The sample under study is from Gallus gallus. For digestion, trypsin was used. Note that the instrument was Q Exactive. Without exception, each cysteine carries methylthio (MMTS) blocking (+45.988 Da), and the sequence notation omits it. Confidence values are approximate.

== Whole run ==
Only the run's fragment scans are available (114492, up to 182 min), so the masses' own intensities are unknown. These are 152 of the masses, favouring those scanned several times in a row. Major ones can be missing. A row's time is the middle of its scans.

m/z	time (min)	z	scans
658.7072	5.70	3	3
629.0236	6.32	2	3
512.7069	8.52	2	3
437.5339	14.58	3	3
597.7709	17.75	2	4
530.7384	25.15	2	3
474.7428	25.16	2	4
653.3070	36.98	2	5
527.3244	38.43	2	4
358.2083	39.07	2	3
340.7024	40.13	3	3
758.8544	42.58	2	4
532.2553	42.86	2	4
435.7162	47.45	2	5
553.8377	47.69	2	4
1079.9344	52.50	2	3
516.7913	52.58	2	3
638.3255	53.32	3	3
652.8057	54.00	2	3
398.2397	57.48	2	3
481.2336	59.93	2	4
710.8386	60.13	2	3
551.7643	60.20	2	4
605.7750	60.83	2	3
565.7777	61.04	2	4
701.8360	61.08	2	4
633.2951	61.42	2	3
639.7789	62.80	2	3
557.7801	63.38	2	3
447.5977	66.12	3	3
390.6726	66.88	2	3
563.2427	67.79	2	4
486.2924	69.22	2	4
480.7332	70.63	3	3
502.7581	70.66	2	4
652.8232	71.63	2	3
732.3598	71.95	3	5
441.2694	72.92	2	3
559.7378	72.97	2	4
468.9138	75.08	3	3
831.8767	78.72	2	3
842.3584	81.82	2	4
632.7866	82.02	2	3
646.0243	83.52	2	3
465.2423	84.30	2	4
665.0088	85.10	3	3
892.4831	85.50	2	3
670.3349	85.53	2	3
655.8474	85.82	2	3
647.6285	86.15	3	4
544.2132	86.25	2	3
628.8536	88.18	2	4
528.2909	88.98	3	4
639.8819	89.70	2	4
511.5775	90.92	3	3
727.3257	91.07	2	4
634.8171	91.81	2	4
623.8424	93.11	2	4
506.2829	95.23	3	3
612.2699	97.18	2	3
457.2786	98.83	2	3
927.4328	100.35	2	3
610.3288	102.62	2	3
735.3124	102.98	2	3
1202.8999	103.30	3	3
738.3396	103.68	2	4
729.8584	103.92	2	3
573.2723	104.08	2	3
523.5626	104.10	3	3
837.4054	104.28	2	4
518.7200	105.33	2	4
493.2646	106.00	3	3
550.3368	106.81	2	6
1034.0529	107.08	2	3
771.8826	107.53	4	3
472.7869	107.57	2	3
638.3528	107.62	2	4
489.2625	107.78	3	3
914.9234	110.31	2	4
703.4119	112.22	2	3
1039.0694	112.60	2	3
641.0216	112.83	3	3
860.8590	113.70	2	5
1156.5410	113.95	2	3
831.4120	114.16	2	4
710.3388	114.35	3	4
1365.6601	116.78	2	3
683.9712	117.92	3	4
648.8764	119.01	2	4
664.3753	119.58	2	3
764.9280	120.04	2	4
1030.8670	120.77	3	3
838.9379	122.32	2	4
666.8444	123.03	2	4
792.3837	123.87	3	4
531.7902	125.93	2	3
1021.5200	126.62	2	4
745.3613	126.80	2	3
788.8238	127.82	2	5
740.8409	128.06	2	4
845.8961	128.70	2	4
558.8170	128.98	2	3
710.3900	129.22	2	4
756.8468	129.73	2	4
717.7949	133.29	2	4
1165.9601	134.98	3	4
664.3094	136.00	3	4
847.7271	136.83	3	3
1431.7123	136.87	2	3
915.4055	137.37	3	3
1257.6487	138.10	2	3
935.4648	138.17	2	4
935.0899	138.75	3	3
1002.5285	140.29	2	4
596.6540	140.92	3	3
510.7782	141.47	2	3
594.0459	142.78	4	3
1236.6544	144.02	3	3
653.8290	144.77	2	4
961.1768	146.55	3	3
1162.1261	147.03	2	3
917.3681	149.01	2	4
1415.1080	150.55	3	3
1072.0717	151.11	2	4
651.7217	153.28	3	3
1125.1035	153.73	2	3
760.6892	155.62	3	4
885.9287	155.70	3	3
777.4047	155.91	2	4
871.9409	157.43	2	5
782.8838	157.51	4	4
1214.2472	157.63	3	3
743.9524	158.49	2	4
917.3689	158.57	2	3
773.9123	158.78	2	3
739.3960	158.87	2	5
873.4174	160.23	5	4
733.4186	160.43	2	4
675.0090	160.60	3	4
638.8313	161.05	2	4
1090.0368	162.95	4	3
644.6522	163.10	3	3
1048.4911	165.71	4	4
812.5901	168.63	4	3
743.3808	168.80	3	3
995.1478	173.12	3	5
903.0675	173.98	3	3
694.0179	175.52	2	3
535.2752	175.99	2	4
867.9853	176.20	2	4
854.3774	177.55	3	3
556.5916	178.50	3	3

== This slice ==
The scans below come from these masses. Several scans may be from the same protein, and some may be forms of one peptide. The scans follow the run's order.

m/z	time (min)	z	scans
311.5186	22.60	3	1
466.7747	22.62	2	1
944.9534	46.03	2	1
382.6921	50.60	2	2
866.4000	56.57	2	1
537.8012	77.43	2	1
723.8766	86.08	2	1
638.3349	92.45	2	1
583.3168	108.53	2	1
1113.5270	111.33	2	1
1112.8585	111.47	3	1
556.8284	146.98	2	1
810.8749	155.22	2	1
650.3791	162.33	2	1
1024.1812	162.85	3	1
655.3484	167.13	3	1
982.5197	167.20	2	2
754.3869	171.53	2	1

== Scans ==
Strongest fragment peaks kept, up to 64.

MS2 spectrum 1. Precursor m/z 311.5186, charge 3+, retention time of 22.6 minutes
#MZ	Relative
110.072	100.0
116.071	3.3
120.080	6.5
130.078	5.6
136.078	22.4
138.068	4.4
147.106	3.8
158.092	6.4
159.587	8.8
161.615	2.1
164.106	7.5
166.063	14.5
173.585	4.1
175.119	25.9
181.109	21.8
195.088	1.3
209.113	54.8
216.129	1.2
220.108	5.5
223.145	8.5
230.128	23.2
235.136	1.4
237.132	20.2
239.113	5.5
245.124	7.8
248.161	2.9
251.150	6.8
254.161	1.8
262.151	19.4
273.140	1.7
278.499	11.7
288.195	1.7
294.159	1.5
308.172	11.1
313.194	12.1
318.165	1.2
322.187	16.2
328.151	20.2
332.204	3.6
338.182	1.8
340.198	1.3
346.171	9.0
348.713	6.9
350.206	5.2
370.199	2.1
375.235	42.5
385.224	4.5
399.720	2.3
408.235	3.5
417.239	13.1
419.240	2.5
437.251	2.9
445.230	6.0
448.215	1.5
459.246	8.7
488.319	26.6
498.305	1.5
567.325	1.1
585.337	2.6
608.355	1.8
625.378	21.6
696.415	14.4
Best hit: VHAHILSR - 99%
Source protein: EH domain containing 2 (LOC107049991, A0A1D5PH79)
Peaks accounted for: 175.119 y1 | 262.151 y2 | 375.235 y3 | 488.319 y4 | 625.378 y5 | 313.194 y5²⁺ | 696.415 y6 | 348.713 y6²⁺ | 417.239 y7²⁺ | 237.132 b2 | 308.172 b3 | 445.230 b4 | 158.092 y1-NH3 | 245.124 y2-NH3 | 608.355 y5-NH3 | 340.198 y6-NH3²⁺ | 408.235 y7-H2O²⁺ | 251.150 int. HI | 322.187 int. AHI | 459.246 int. HAHI | 110.072 imm H

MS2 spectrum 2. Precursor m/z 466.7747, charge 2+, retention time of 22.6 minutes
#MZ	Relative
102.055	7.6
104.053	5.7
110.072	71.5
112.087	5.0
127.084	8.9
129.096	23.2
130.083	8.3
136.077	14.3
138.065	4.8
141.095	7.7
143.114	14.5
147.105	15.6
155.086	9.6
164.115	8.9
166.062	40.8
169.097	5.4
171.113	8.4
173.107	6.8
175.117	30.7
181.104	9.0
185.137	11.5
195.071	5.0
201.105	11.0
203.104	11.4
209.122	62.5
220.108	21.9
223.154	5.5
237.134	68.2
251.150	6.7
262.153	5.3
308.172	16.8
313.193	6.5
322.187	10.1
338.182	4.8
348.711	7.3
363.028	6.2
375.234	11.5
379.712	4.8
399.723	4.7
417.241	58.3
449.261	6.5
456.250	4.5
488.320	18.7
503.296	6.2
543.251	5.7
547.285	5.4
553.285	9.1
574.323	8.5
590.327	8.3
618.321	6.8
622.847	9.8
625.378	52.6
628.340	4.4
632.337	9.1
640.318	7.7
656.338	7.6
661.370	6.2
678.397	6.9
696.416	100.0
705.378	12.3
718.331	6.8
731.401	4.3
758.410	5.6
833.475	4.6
The same neutral mass as scan 1, in a different charge state and at about the same time. Recurring here: that scan's y2, y3, y4, y5, y5²⁺, y6, y6²⁺ and y7²⁺.
Best hit: VHAHILSR - 99%
Source protein: EH domain containing 2 (LOC107049991, A0A1D5PH79)
Peaks accounted for: 175.117 y1 | 262.153 y2 | 375.234 y3 | 488.320 y4 | 625.378 y5 | 313.193 y5²⁺ | 696.416 y6 | 348.711 y6²⁺ | 833.475 y7 | 417.241 y7²⁺ | 237.134 b2 | 308.172 b3 | 223.154 int. HI-CO | 251.150 int. HI | 322.187 int. AHI | 110.072 imm H | 112.087 imm R-NH3

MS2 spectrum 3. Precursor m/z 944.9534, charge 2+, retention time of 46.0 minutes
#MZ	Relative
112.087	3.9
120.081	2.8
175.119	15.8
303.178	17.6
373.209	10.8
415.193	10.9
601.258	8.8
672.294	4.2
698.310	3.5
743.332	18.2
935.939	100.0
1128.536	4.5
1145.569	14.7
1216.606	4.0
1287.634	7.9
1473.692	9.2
Best hit: REEGEAAPGVQGGAFEGAR via the M+1 peak - 90%
Source protein: EH domain containing 2 (LOC107049991, A0A1D5PH79)
Peaks accounted for: 175.119 y1 | 303.178 y3 | 1145.569 y12 | 1216.606 y13 | 1287.634 y14 | 415.193 b3 | 601.258 b5 | 672.294 b6 | 743.332 b7 | 1128.536 y12-NH3 | 935.939 parent-NH3²⁺ | 112.087 imm R-NH3 | 120.081 imm F

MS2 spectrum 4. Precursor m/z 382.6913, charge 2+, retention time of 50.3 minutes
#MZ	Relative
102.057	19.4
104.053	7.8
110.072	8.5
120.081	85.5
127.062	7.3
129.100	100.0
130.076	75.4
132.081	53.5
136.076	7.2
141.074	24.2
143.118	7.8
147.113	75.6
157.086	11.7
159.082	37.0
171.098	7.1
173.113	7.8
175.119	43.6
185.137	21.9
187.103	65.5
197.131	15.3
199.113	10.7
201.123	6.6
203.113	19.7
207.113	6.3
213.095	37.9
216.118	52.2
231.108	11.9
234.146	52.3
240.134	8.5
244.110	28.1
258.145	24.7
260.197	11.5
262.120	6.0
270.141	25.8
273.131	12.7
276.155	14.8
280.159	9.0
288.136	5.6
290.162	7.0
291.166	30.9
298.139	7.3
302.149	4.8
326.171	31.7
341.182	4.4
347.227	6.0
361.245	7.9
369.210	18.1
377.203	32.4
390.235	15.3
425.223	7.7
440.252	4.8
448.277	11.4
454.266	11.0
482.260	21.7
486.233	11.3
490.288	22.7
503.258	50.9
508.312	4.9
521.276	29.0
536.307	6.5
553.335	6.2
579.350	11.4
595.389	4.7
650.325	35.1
Best hit: GWMVGSK - 98%
Source protein: EH domain containing 2 (LOC107049991, A0A1D5PH79)
Peaks accounted for: 147.113 y1 | 234.146 y2 | 291.166 y3 | 390.235 y4 | 521.276 y5 | 244.110 b2 | 288.136 int. MVG | 104.053 imm M

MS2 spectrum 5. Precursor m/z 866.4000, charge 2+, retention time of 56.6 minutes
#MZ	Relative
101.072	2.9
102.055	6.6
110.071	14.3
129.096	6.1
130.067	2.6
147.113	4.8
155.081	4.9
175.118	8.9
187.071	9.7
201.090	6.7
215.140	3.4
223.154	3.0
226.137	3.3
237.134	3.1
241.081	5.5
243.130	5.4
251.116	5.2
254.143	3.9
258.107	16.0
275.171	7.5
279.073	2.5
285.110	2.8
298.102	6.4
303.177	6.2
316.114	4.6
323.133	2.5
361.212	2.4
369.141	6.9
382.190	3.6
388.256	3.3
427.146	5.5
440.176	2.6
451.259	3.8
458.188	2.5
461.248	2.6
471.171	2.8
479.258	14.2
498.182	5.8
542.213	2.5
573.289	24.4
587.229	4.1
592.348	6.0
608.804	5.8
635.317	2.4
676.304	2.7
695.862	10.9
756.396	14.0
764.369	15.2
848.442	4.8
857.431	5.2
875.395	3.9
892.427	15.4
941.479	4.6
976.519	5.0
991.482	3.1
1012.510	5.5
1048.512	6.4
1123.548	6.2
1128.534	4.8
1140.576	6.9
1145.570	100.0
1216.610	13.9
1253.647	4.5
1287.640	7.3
Best hit: EEGEAAPGVQGGAFEGAR - 99%
Source protein: EH domain containing 2 (LOC107049991, A0A1D5PH79)
Peaks accounted for: 175.118 y1 | 303.177 y3 | 764.369 y8 | 892.427 y9 | 991.482 y10 | 1048.512 y11 | 1145.570 y12 | 573.289 y12²⁺ | 1216.610 y13 | 608.804 y13²⁺ | 1287.640 y14 | 316.114 b3 | 587.229 b6 | 875.395 y9-NH3 | 1128.534 y12-NH3 | 635.317 y14-H2O²⁺ | 241.081 b2-H2O | 298.102 b3-H2O | 427.146 b4-H2O | 498.182 b5-H2O | 102.055 a1 | 155.081 int. PG | 187.071 int. EG | 258.107 int. GEA | 101.072 imm Q

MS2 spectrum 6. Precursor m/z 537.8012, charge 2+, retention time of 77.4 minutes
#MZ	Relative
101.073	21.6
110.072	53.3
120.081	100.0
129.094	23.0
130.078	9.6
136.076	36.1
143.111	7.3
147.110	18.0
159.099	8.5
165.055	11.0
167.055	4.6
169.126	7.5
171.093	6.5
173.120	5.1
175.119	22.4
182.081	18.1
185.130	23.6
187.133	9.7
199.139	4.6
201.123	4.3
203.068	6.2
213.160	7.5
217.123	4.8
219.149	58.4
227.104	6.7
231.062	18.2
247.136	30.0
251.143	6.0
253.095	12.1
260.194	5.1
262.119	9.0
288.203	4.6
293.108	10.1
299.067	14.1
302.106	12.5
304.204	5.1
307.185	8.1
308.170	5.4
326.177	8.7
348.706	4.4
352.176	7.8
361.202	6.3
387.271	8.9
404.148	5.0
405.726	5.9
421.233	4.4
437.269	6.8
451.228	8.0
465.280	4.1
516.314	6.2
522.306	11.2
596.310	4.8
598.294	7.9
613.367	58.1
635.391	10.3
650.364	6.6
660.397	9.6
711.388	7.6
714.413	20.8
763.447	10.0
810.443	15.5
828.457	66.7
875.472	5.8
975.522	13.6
Best hit: VFNTPEVLR - 99%
Source protein: EH domain containing 2 (LOC107049991, A0A1D5PH79)
Peaks accounted for: 175.119 y1 | 288.203 y2 | 387.271 y3 | 516.314 y4 | 613.367 y5 | 307.185 y5²⁺ | 714.413 y6 | 828.457 y7 | 975.522 y8 | 348.706 y6-H2O²⁺ | 810.443 y7-H2O | 405.726 y7-H2O²⁺ | 219.149 a2 | 213.160 int. VL | 227.104 int. PE | 262.119 int. FN | 120.081 imm F

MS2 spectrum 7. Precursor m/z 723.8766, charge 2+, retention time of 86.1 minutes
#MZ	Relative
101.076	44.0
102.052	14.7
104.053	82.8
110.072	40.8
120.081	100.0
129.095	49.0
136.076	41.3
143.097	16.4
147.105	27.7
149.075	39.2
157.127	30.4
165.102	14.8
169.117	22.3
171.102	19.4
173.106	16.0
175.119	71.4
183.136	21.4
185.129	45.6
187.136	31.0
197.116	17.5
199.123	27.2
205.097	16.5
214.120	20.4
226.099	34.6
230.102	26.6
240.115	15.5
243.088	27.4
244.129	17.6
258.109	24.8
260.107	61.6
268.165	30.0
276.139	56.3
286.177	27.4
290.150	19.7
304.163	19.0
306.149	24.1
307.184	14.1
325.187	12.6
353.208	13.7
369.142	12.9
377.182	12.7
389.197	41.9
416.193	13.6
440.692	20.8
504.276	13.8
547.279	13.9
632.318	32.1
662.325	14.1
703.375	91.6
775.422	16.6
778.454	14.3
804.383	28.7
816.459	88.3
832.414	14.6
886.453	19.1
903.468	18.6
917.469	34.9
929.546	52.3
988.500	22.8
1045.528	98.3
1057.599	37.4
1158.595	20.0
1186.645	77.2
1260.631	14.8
Best hit: MQEQLLAQDLTR via the M+1 peak - 99%
Source protein: EH domain containing 2 (LOC107049991, A0A1D5PH79)
Peaks accounted for: 175.119 y1 | 504.276 y4 | 703.375 y6 | 816.459 y7 | 929.546 y8 | 1057.599 y9 | 1186.645 y10 | 260.107 b2 | 104.053 imm M

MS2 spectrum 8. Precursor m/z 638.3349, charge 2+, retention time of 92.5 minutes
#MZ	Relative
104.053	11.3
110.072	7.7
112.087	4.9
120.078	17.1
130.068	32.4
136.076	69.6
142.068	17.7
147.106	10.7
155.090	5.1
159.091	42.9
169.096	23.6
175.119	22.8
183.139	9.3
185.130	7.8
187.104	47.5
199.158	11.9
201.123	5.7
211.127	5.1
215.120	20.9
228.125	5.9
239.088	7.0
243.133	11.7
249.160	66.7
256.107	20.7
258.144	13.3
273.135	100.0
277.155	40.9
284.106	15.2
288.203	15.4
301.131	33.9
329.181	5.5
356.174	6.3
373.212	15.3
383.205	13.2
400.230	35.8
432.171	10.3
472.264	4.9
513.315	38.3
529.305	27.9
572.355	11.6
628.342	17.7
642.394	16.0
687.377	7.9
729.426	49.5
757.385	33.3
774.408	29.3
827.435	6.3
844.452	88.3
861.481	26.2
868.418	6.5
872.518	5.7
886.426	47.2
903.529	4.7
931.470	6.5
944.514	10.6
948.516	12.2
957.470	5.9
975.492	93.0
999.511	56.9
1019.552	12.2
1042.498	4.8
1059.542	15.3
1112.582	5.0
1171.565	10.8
Best hit: YLLEEDIPGAR - 99%
Source protein: EH domain containing 2 (LOC107049991, A0A1D5PH79)
Peaks accounted for: 175.119 y1 | 400.230 y4 | 513.315 y5 | 628.342 y6 | 757.385 y7 | 886.426 y8 | 999.511 y9 | 277.155 b2 | 383.205 y4-NH3 | 868.418 y8-H2O | 249.160 a2 | 112.087 imm R-NH3 | 136.076 imm Y
Probable second peptide in the scan: SGIASPVYVDLR, 2+, precursor 638.85. Ions: 258.144 b3 | 288.203 y2 | 329.181 b4 | 861.481 y7 | 948.516 y8 | 1019.552 y9

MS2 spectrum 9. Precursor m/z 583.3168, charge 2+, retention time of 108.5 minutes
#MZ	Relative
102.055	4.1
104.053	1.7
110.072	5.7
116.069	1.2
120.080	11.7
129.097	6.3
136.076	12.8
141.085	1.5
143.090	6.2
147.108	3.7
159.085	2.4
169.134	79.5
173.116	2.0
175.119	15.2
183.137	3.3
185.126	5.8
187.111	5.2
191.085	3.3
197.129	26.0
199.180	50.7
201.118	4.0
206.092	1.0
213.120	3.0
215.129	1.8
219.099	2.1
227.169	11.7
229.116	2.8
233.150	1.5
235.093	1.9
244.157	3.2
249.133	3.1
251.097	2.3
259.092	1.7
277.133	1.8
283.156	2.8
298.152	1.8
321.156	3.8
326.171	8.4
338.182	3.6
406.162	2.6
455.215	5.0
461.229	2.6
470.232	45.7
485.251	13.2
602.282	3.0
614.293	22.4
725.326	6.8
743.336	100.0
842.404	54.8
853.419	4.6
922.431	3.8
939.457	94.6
Best hit: LLPVEEFYR - 99%
Source protein: EH domain containing 2 (LOC107049991, A0A1D5PH79)
Peaks accounted for: 175.119 y1 | 338.182 y2 | 485.251 y3 | 614.293 y4 | 743.336 y5 | 842.404 y6 | 939.457 y7 | 470.232 y7²⁺ | 321.156 y2-NH3 | 725.326 y5-H2O | 922.431 y7-NH3 | 461.229 y7-H2O²⁺ | 199.180 a2 | 169.134 int. PV-CO | 197.129 int. PV | 259.092 int. EE | 326.171 int. PVE | 406.162 int. EEF | 455.215 int. PVEE | 602.282 int. PVEEF | 102.055 imm E | 120.080 imm F | 136.076 imm Y

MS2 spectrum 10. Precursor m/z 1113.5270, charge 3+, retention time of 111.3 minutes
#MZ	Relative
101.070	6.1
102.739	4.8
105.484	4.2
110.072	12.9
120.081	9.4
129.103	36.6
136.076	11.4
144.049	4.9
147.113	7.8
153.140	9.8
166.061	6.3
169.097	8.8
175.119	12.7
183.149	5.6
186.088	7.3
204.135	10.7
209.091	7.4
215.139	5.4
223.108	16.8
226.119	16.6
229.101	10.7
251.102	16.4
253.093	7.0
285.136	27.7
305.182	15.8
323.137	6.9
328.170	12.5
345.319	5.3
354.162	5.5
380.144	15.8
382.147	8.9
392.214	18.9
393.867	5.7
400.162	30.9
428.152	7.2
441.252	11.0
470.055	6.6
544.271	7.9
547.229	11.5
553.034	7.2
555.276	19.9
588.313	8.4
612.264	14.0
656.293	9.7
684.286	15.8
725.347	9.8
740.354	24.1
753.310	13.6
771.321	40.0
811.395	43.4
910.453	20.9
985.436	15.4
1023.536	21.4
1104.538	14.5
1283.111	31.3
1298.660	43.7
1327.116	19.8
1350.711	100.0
Best hit: FHDFHSPALEDADFDNKPMVLVAGQYSTGK via the M+2 peak - 95%
Source protein: EH domain containing 2 (LOC107049991, A0A1D5PH79)
Peaks accounted for: 147.113 y1 | 204.135 y2 | 305.182 y3 | 392.214 y4 | 555.276 y5 | 740.354 y7 | 811.395 y8 | 910.453 y9 | 1023.536 y10 | 1350.711 y13 | 285.136 b2 | 400.162 b3 | 547.229 b4 | 684.286 b5 | 771.321 b6 | 129.103 y1-H2O | 382.147 b3-H2O | 753.310 b6-H2O | 985.436 b17-NH3²⁺ | 656.293 a5 | 169.097 int. PA | 186.088 int. GQ | 223.108 int. YS-CO | 229.101 int. PM | 251.102 int. YS | 253.093 int. HD | 328.170 int. PMV | 441.252 int. PMVL | 101.070 imm Q | 110.072 imm H | 120.081 imm F | 136.076 imm Y

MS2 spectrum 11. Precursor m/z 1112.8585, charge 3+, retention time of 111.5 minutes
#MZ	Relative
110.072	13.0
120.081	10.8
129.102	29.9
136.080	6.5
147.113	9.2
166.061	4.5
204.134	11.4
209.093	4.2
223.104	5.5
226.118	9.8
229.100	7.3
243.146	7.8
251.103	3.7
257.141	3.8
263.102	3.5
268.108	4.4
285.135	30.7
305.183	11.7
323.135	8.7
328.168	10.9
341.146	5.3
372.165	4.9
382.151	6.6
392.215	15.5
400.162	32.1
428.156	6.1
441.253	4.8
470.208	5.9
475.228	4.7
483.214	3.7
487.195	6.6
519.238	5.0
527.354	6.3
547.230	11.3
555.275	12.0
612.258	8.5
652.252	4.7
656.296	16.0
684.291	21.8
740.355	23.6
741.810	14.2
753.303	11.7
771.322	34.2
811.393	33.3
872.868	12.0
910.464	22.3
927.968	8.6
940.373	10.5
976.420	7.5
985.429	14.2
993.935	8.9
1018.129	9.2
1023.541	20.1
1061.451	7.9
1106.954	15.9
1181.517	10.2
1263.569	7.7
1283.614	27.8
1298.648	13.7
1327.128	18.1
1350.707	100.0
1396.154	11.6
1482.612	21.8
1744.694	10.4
Best hit: FHDFHSPALEDADFDNKPMVLVAGQYSTGK - 99%
Source protein: EH domain containing 2 (LOC107049991, A0A1D5PH79)
Peaks accounted for: 147.113 y1 | 204.134 y2 | 305.183 y3 | 392.215 y4 | 555.275 y5 | 740.355 y7 | 811.393 y8 | 910.464 y9 | 1023.541 y10 | 1350.707 y13 | 927.968 y17²⁺ | 1283.614 y24²⁺ | 1327.128 y25²⁺ | 285.135 b2 | 400.162 b3 | 547.230 b4 | 684.291 b5 | 771.322 b6 | 470.208 b8²⁺ | 1181.517 b10 | 1482.612 b13 | 741.810 b13²⁺ | 1744.694 b15 | 872.868 b15²⁺ | 993.935 b17²⁺ | 1263.569 b22²⁺ | 129.102 y1-H2O | 382.151 b3-H2O | 753.303 b6-H2O | 985.429 b17-NH3²⁺ | 257.141 a2 | 372.165 a3 | 519.238 a4 | 656.296 a5 | 229.100 int. PM | 243.146 int. NK | 251.103 int. YS | 263.102 int. DF | 328.168 int. PMV | 441.253 int. PMVL | 487.195 int. DFHS | 110.072 imm H | 120.081 imm F

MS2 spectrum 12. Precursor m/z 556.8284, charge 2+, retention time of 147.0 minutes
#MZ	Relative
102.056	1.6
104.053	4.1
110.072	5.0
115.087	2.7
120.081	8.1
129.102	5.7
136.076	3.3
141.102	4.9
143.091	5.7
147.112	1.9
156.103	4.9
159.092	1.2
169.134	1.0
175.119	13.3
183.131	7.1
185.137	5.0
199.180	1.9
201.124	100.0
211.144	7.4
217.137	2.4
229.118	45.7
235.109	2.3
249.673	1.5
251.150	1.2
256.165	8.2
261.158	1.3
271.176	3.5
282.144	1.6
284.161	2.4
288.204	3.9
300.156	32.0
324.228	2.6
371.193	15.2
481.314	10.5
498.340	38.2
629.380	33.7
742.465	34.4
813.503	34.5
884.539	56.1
Best hit: DIAALMPLLR - 99%
Source protein: EH domain containing 2 (LOC107049991, A0A1D5PH79)
Peaks accounted for: 175.119 y1 | 288.204 y2 | 498.340 y4 | 629.380 y5 | 742.465 y6 | 813.503 y7 | 884.539 y8 | 229.118 b2 | 300.156 b3 | 371.193 b4 | 271.176 y2-NH3 | 481.314 y4-NH3 | 282.144 b3-H2O | 201.124 a2 | 211.144 int. PL | 256.165 int. IAA | 324.228 int. PLL | 104.053 imm M

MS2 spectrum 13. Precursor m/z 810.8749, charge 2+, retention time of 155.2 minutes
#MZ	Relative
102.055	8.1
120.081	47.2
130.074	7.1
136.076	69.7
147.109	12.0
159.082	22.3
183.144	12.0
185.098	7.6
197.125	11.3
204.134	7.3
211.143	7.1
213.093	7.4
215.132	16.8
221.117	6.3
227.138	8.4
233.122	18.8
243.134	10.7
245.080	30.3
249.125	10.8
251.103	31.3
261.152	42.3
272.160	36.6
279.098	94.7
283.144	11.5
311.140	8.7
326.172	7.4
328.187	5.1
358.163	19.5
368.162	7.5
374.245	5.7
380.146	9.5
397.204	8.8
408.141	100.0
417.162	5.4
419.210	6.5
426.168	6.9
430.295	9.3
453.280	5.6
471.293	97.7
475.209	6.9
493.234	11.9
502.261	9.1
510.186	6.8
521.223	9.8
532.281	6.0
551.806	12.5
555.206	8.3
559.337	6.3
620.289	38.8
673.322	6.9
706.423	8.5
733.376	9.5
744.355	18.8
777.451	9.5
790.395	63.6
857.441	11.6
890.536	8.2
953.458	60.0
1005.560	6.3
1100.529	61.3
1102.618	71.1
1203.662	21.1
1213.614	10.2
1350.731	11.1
Best hit: YDEIFYGLCPLGGK - 99%
Source protein: EH domain containing 2 (LOC107049991, A0A1D5PH79)
Peaks accounted for: 204.134 y2 | 261.152 y3 | 471.293 y5 | 620.289 y6 | 733.376 y7 | 790.395 y8 | 953.458 y9 | 1100.529 y10 | 1213.614 y11 | 279.098 b2 | 408.141 b3 | 521.223 b4 | 251.103 a2 | 380.146 a3 | 211.143 int. PL | 243.134 int. EI | 283.144 int. FY-CO | 311.140 int. FY | 358.163 int. DEI | 368.162 int. FYG | 417.162 int. GLCP | 102.055 imm E | 120.081 imm F | 136.076 imm Y

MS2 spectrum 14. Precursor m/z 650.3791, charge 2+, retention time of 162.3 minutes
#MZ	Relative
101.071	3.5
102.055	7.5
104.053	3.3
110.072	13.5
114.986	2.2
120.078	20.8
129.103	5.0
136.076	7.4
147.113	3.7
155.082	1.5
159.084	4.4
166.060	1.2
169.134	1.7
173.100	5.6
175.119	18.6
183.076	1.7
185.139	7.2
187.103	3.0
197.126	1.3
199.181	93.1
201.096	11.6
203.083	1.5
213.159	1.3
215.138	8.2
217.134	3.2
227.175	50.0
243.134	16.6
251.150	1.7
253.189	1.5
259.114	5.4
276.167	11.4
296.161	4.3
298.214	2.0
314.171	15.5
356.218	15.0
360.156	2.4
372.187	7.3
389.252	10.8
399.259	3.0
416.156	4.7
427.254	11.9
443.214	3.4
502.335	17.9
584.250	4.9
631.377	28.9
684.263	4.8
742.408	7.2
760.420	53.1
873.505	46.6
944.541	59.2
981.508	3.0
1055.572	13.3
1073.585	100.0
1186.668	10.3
Best hit: LLEALEELLTR - 99%
Source protein: EH domain containing 2 (LOC107049991, A0A1D5PH79)
Peaks accounted for: 175.119 y1 | 276.167 y2 | 389.252 y3 | 502.335 y4 | 631.377 y5 | 760.420 y6 | 873.505 y7 | 944.541 y8 | 1073.585 y9 | 1186.668 y10 | 227.175 b2 | 356.218 b3 | 427.254 b4 | 742.408 y6-H2O | 1055.572 y9-H2O | 199.181 a2 | 399.259 a4 | 215.138 int. LT | 243.134 int. LE | 296.161 int. LEA-H2O | 314.171 int. LEA | 443.214 int. EALE | 102.055 imm E

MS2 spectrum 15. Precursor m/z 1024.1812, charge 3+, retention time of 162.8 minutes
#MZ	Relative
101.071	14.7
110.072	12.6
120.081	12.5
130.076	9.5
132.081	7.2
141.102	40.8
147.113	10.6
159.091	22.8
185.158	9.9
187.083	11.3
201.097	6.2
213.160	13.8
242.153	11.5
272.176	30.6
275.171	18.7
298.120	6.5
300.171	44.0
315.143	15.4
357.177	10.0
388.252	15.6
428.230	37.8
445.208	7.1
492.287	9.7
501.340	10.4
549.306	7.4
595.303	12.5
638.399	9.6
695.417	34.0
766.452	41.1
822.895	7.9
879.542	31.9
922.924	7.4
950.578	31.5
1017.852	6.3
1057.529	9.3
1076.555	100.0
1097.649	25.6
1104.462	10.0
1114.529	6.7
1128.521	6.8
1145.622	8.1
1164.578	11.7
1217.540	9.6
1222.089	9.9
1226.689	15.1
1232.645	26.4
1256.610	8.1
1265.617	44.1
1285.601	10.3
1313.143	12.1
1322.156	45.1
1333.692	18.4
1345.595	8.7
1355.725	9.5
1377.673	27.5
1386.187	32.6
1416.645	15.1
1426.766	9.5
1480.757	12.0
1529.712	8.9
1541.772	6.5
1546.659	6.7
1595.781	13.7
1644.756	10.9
Best hit: IWQLSDVDRDGMLDAEEFALAGHLIGAK - 99%
Source protein: EH domain containing 2 (LOC107049991, A0A1D5PH79)
Peaks accounted for: 147.113 y1 | 275.171 y3 | 388.252 y4 | 501.340 y5 | 638.399 y6 | 695.417 y7 | 766.452 y8 | 879.542 y9 | 950.578 y10 | 1097.649 y11 | 1226.689 y12 | 1355.725 y13 | 1426.766 y14 | 1541.772 y15 | 1057.529 y20²⁺ | 1164.578 y22²⁺ | 1222.089 y23²⁺ | 1265.617 y24²⁺ | 1322.156 y25²⁺ | 1386.187 y26²⁺ | 300.171 b2 | 428.230 b3 | 1285.601 b11 | 1416.645 b12 | 1529.712 b13 | 1644.756 b14 | 822.895 b14²⁺ | 922.924 b16²⁺ | 1256.610 y24-H2O²⁺ | 1313.143 y25-H2O²⁺ | 1377.673 y26-NH3²⁺ | 272.176 a2 | 315.143 int. WQ | 101.071 imm Q | 110.072 imm H | 120.081 imm F | 159.091 imm W
Probable second peptide in the scan: VILQDFTGVPAVVDFAAMR, 2+, precursor 1025.05. Ions: 213.160 b2 | 595.303 y5 | 1076.555 y10 | 1232.645 y12 | 1333.692 y13 | 1480.757 y14 | 1595.781 y15

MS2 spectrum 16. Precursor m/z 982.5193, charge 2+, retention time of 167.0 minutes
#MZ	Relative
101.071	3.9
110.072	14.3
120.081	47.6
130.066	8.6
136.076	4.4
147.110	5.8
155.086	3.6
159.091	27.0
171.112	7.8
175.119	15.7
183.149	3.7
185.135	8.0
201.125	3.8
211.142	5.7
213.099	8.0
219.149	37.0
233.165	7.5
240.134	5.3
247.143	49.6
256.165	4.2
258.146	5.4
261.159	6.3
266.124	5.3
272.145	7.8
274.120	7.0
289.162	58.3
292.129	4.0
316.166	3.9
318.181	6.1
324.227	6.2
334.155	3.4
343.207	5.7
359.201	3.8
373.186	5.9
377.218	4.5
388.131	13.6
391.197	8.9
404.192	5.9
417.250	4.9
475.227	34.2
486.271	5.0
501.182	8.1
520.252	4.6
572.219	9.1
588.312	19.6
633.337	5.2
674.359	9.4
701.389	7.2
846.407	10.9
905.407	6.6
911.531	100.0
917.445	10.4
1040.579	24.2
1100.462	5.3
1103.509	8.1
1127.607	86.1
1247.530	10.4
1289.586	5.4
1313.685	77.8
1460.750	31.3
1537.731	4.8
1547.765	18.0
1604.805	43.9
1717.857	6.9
Best hit: VFIGSFWSEPLLIADNR - 99%
Source protein: EH domain containing 2 (LOC107049991, A0A1D5PH79)
Peaks accounted for: 175.119 y1 | 289.162 y2 | 404.192 y3 | 475.227 y4 | 588.312 y5 | 701.389 y6 | 911.531 y8 | 1040.579 y9 | 1127.607 y10 | 1313.685 y11 | 1460.750 y12 | 1547.765 y13 | 1604.805 y14 | 247.143 b2 | 417.250 b4 | 486.271 b5-H2O | 633.337 b6-H2O | 219.149 a2 | 171.112 int. IG | 183.149 int. PL-CO | 211.142 int. PL | 233.165 int. FI-CO | 240.134 int. IGS-H2O | 258.146 int. IGS | 261.159 int. FI | 274.120 int. WS | 292.129 int. GSF | 318.181 int. FIG | 324.227 int. PLL | 334.155 int. FW | 120.081 imm F | 159.091 imm W

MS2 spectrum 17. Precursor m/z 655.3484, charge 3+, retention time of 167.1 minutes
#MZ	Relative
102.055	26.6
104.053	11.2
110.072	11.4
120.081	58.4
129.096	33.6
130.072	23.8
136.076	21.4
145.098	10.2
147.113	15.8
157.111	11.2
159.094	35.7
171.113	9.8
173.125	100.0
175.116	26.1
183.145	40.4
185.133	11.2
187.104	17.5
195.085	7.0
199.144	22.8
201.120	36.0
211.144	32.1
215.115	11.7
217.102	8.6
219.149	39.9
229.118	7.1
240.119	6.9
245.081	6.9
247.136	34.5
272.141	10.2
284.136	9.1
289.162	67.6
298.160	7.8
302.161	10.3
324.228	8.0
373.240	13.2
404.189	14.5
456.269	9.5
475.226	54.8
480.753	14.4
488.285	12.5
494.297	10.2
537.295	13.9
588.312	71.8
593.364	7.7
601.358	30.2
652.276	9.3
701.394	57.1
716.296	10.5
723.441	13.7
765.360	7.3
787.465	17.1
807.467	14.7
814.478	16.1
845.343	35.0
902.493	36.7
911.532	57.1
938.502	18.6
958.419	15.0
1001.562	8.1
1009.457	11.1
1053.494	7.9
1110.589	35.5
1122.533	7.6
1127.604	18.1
The same neutral mass as scan 16, at another charge and at about the same time. The peaks in common include scan 16's y1, y2, y3, y4, y5, y6, y8 and y10.
Best hit: VFIGSFWSEPLLIADNR - 99%
Source protein: EH domain containing 2 (LOC107049991, A0A1D5PH79)
Peaks accounted for: 175.116 y1 | 289.162 y2 | 404.189 y3 | 475.226 y4 | 588.312 y5 | 701.394 y6 | 814.478 y7 | 911.532 y8 | 456.269 y8²⁺ | 1127.604 y10 | 1053.494 b9 | 1110.589 y10-NH3 | 219.149 a2 | 171.113 int. IG | 211.144 int. PL | 324.228 int. PLL | 102.055 imm E | 120.081 imm F | 159.094 imm W
Probable second peptide in the scan: TVTAMDVVYALK, 2+, precursor 655.86. Ions: 147.113 y1 | 494.297 y4 | 593.364 y5 | 807.467 y7 | 938.502 y8

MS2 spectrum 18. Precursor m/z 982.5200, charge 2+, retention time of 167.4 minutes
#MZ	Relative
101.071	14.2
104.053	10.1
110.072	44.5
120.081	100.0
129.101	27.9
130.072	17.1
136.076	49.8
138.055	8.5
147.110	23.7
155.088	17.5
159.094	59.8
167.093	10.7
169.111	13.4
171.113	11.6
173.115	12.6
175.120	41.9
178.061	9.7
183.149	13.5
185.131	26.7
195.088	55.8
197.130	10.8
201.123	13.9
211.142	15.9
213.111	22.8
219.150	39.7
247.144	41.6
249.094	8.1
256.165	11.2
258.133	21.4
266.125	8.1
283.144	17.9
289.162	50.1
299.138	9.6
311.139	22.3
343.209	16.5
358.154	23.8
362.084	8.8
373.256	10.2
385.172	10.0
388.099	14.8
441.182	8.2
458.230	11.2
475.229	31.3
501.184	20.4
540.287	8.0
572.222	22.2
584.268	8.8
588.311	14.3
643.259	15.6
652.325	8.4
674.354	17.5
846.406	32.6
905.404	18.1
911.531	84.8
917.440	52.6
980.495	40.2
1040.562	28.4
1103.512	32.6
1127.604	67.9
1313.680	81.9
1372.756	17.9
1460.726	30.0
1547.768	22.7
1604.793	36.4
Same precursor as scan 16 and at about the same time. The peaks in common include that scan's y5, y8, y9, y10, y11, y12, y13 and y14.
Best hit: VFIGSFWSEPLLIADNR - 99%
Source protein: EH domain containing 2 (LOC107049991, A0A1D5PH79)
Peaks accounted for: 175.120 y1 | 289.162 y2 | 475.229 y4 | 588.311 y5 | 911.531 y8 | 1040.562 y9 | 1127.604 y10 | 1313.680 y11 | 1460.726 y12 | 1547.768 y13 | 1604.793 y14 | 247.144 b2 | 219.150 a2 | 171.113 int. IG | 183.149 int. PL-CO | 211.142 int. PL | 120.081 imm F | 159.094 imm W

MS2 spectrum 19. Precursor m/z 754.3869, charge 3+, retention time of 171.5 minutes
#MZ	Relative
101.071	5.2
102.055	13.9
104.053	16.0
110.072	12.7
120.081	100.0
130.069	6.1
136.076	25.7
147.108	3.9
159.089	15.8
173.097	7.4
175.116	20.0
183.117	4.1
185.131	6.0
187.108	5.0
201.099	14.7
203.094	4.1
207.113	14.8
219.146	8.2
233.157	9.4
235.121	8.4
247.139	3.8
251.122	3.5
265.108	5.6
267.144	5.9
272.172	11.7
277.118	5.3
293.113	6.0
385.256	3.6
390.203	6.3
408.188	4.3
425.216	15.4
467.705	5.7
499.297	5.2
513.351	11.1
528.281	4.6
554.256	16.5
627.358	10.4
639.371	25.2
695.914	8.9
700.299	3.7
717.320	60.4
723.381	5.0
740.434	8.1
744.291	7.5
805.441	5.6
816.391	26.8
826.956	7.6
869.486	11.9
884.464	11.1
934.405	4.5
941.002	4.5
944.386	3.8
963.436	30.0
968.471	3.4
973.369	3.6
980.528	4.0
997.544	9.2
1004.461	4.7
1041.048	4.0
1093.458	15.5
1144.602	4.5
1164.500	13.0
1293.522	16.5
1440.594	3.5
Best hit: LFELEEQDLFQEIQNLPR - 99%
Source protein: EH domain containing 2 (LOC107049991, A0A1D5PH79)
Peaks accounted for: 175.116 y1 | 272.172 y2 | 385.256 y3 | 499.297 y4 | 627.358 y5 | 740.434 y6 | 869.486 y7 | 997.544 y8 | 1144.602 y9 | 390.203 b3 | 1004.461 b8 | 980.528 y8-NH3 | 101.071 imm Q | 102.055 imm E | 120.081 imm F

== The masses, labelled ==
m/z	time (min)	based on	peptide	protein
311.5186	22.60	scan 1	VHAHILSR	EH domain containing 2 (A0A1D5PH79)
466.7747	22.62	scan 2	VHAHILSR	EH domain containing 2 (A0A1D5PH79)
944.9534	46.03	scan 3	REEGEAAPGVQGGAFEGAR via the M+1 peak	EH domain containing 2 (A0A1D5PH79)
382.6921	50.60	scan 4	GWMVGSK	EH domain containing 2 (A0A1D5PH79)
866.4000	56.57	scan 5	EEGEAAPGVQGGAFEGAR	EH domain containing 2 (A0A1D5PH79)
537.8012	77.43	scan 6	VFNTPEVLR	EH domain containing 2 (A0A1D5PH79)
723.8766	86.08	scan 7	MQEQLLAQDLTR via the M+1 peak	EH domain containing 2 (A0A1D5PH79)
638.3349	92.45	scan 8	YLLEEDIPGAR	EH domain containing 2 (A0A1D5PH79)
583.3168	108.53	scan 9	LLPVEEFYR	EH domain containing 2 (A0A1D5PH79)
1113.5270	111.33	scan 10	FHDFHSPALEDADFDNKPMVLVAGQYSTGK via the M+2 peak	EH domain containing 2 (A0A1D5PH79)
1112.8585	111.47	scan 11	FHDFHSPALEDADFDNKPMVLVAGQYSTGK	EH domain containing 2 (A0A1D5PH79)
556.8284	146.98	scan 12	DIAALMPLLR	EH domain containing 2 (A0A1D5PH79)
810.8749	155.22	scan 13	YDEIFYGLCPLGGK	EH domain containing 2 (A0A1D5PH79)
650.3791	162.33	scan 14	LLEALEELLTR	EH domain containing 2 (A0A1D5PH79)
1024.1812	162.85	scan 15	IWQLSDVDRDGMLDAEEFALAGHLIGAK	EH domain containing 2 (A0A1D5PH79)
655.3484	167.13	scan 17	VFIGSFWSEPLLIADNR	EH domain containing 2 (A0A1D5PH79)
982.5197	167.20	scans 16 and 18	VFIGSFWSEPLLIADNR	EH domain containing 2 (A0A1D5PH79)
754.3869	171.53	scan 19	LFELEEQDLFQEIQNLPR	EH domain containing 2 (A0A1D5PH79)

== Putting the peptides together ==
- Scans 1, 2, 3, 4, 5, 6, 7, 8, 9, 10, 11, 12, 13, 14, 15, 16, 17, 18 and 19: 15 peptides of EH domain containing 2 (LOC107049991, A0A1D5PH79). These scans cover residues 31-69, 75-85, 241-266, 268-285, 304-311, 357-368, 376-415, 447-460, 468-474 and 483-510 of its 537 residues.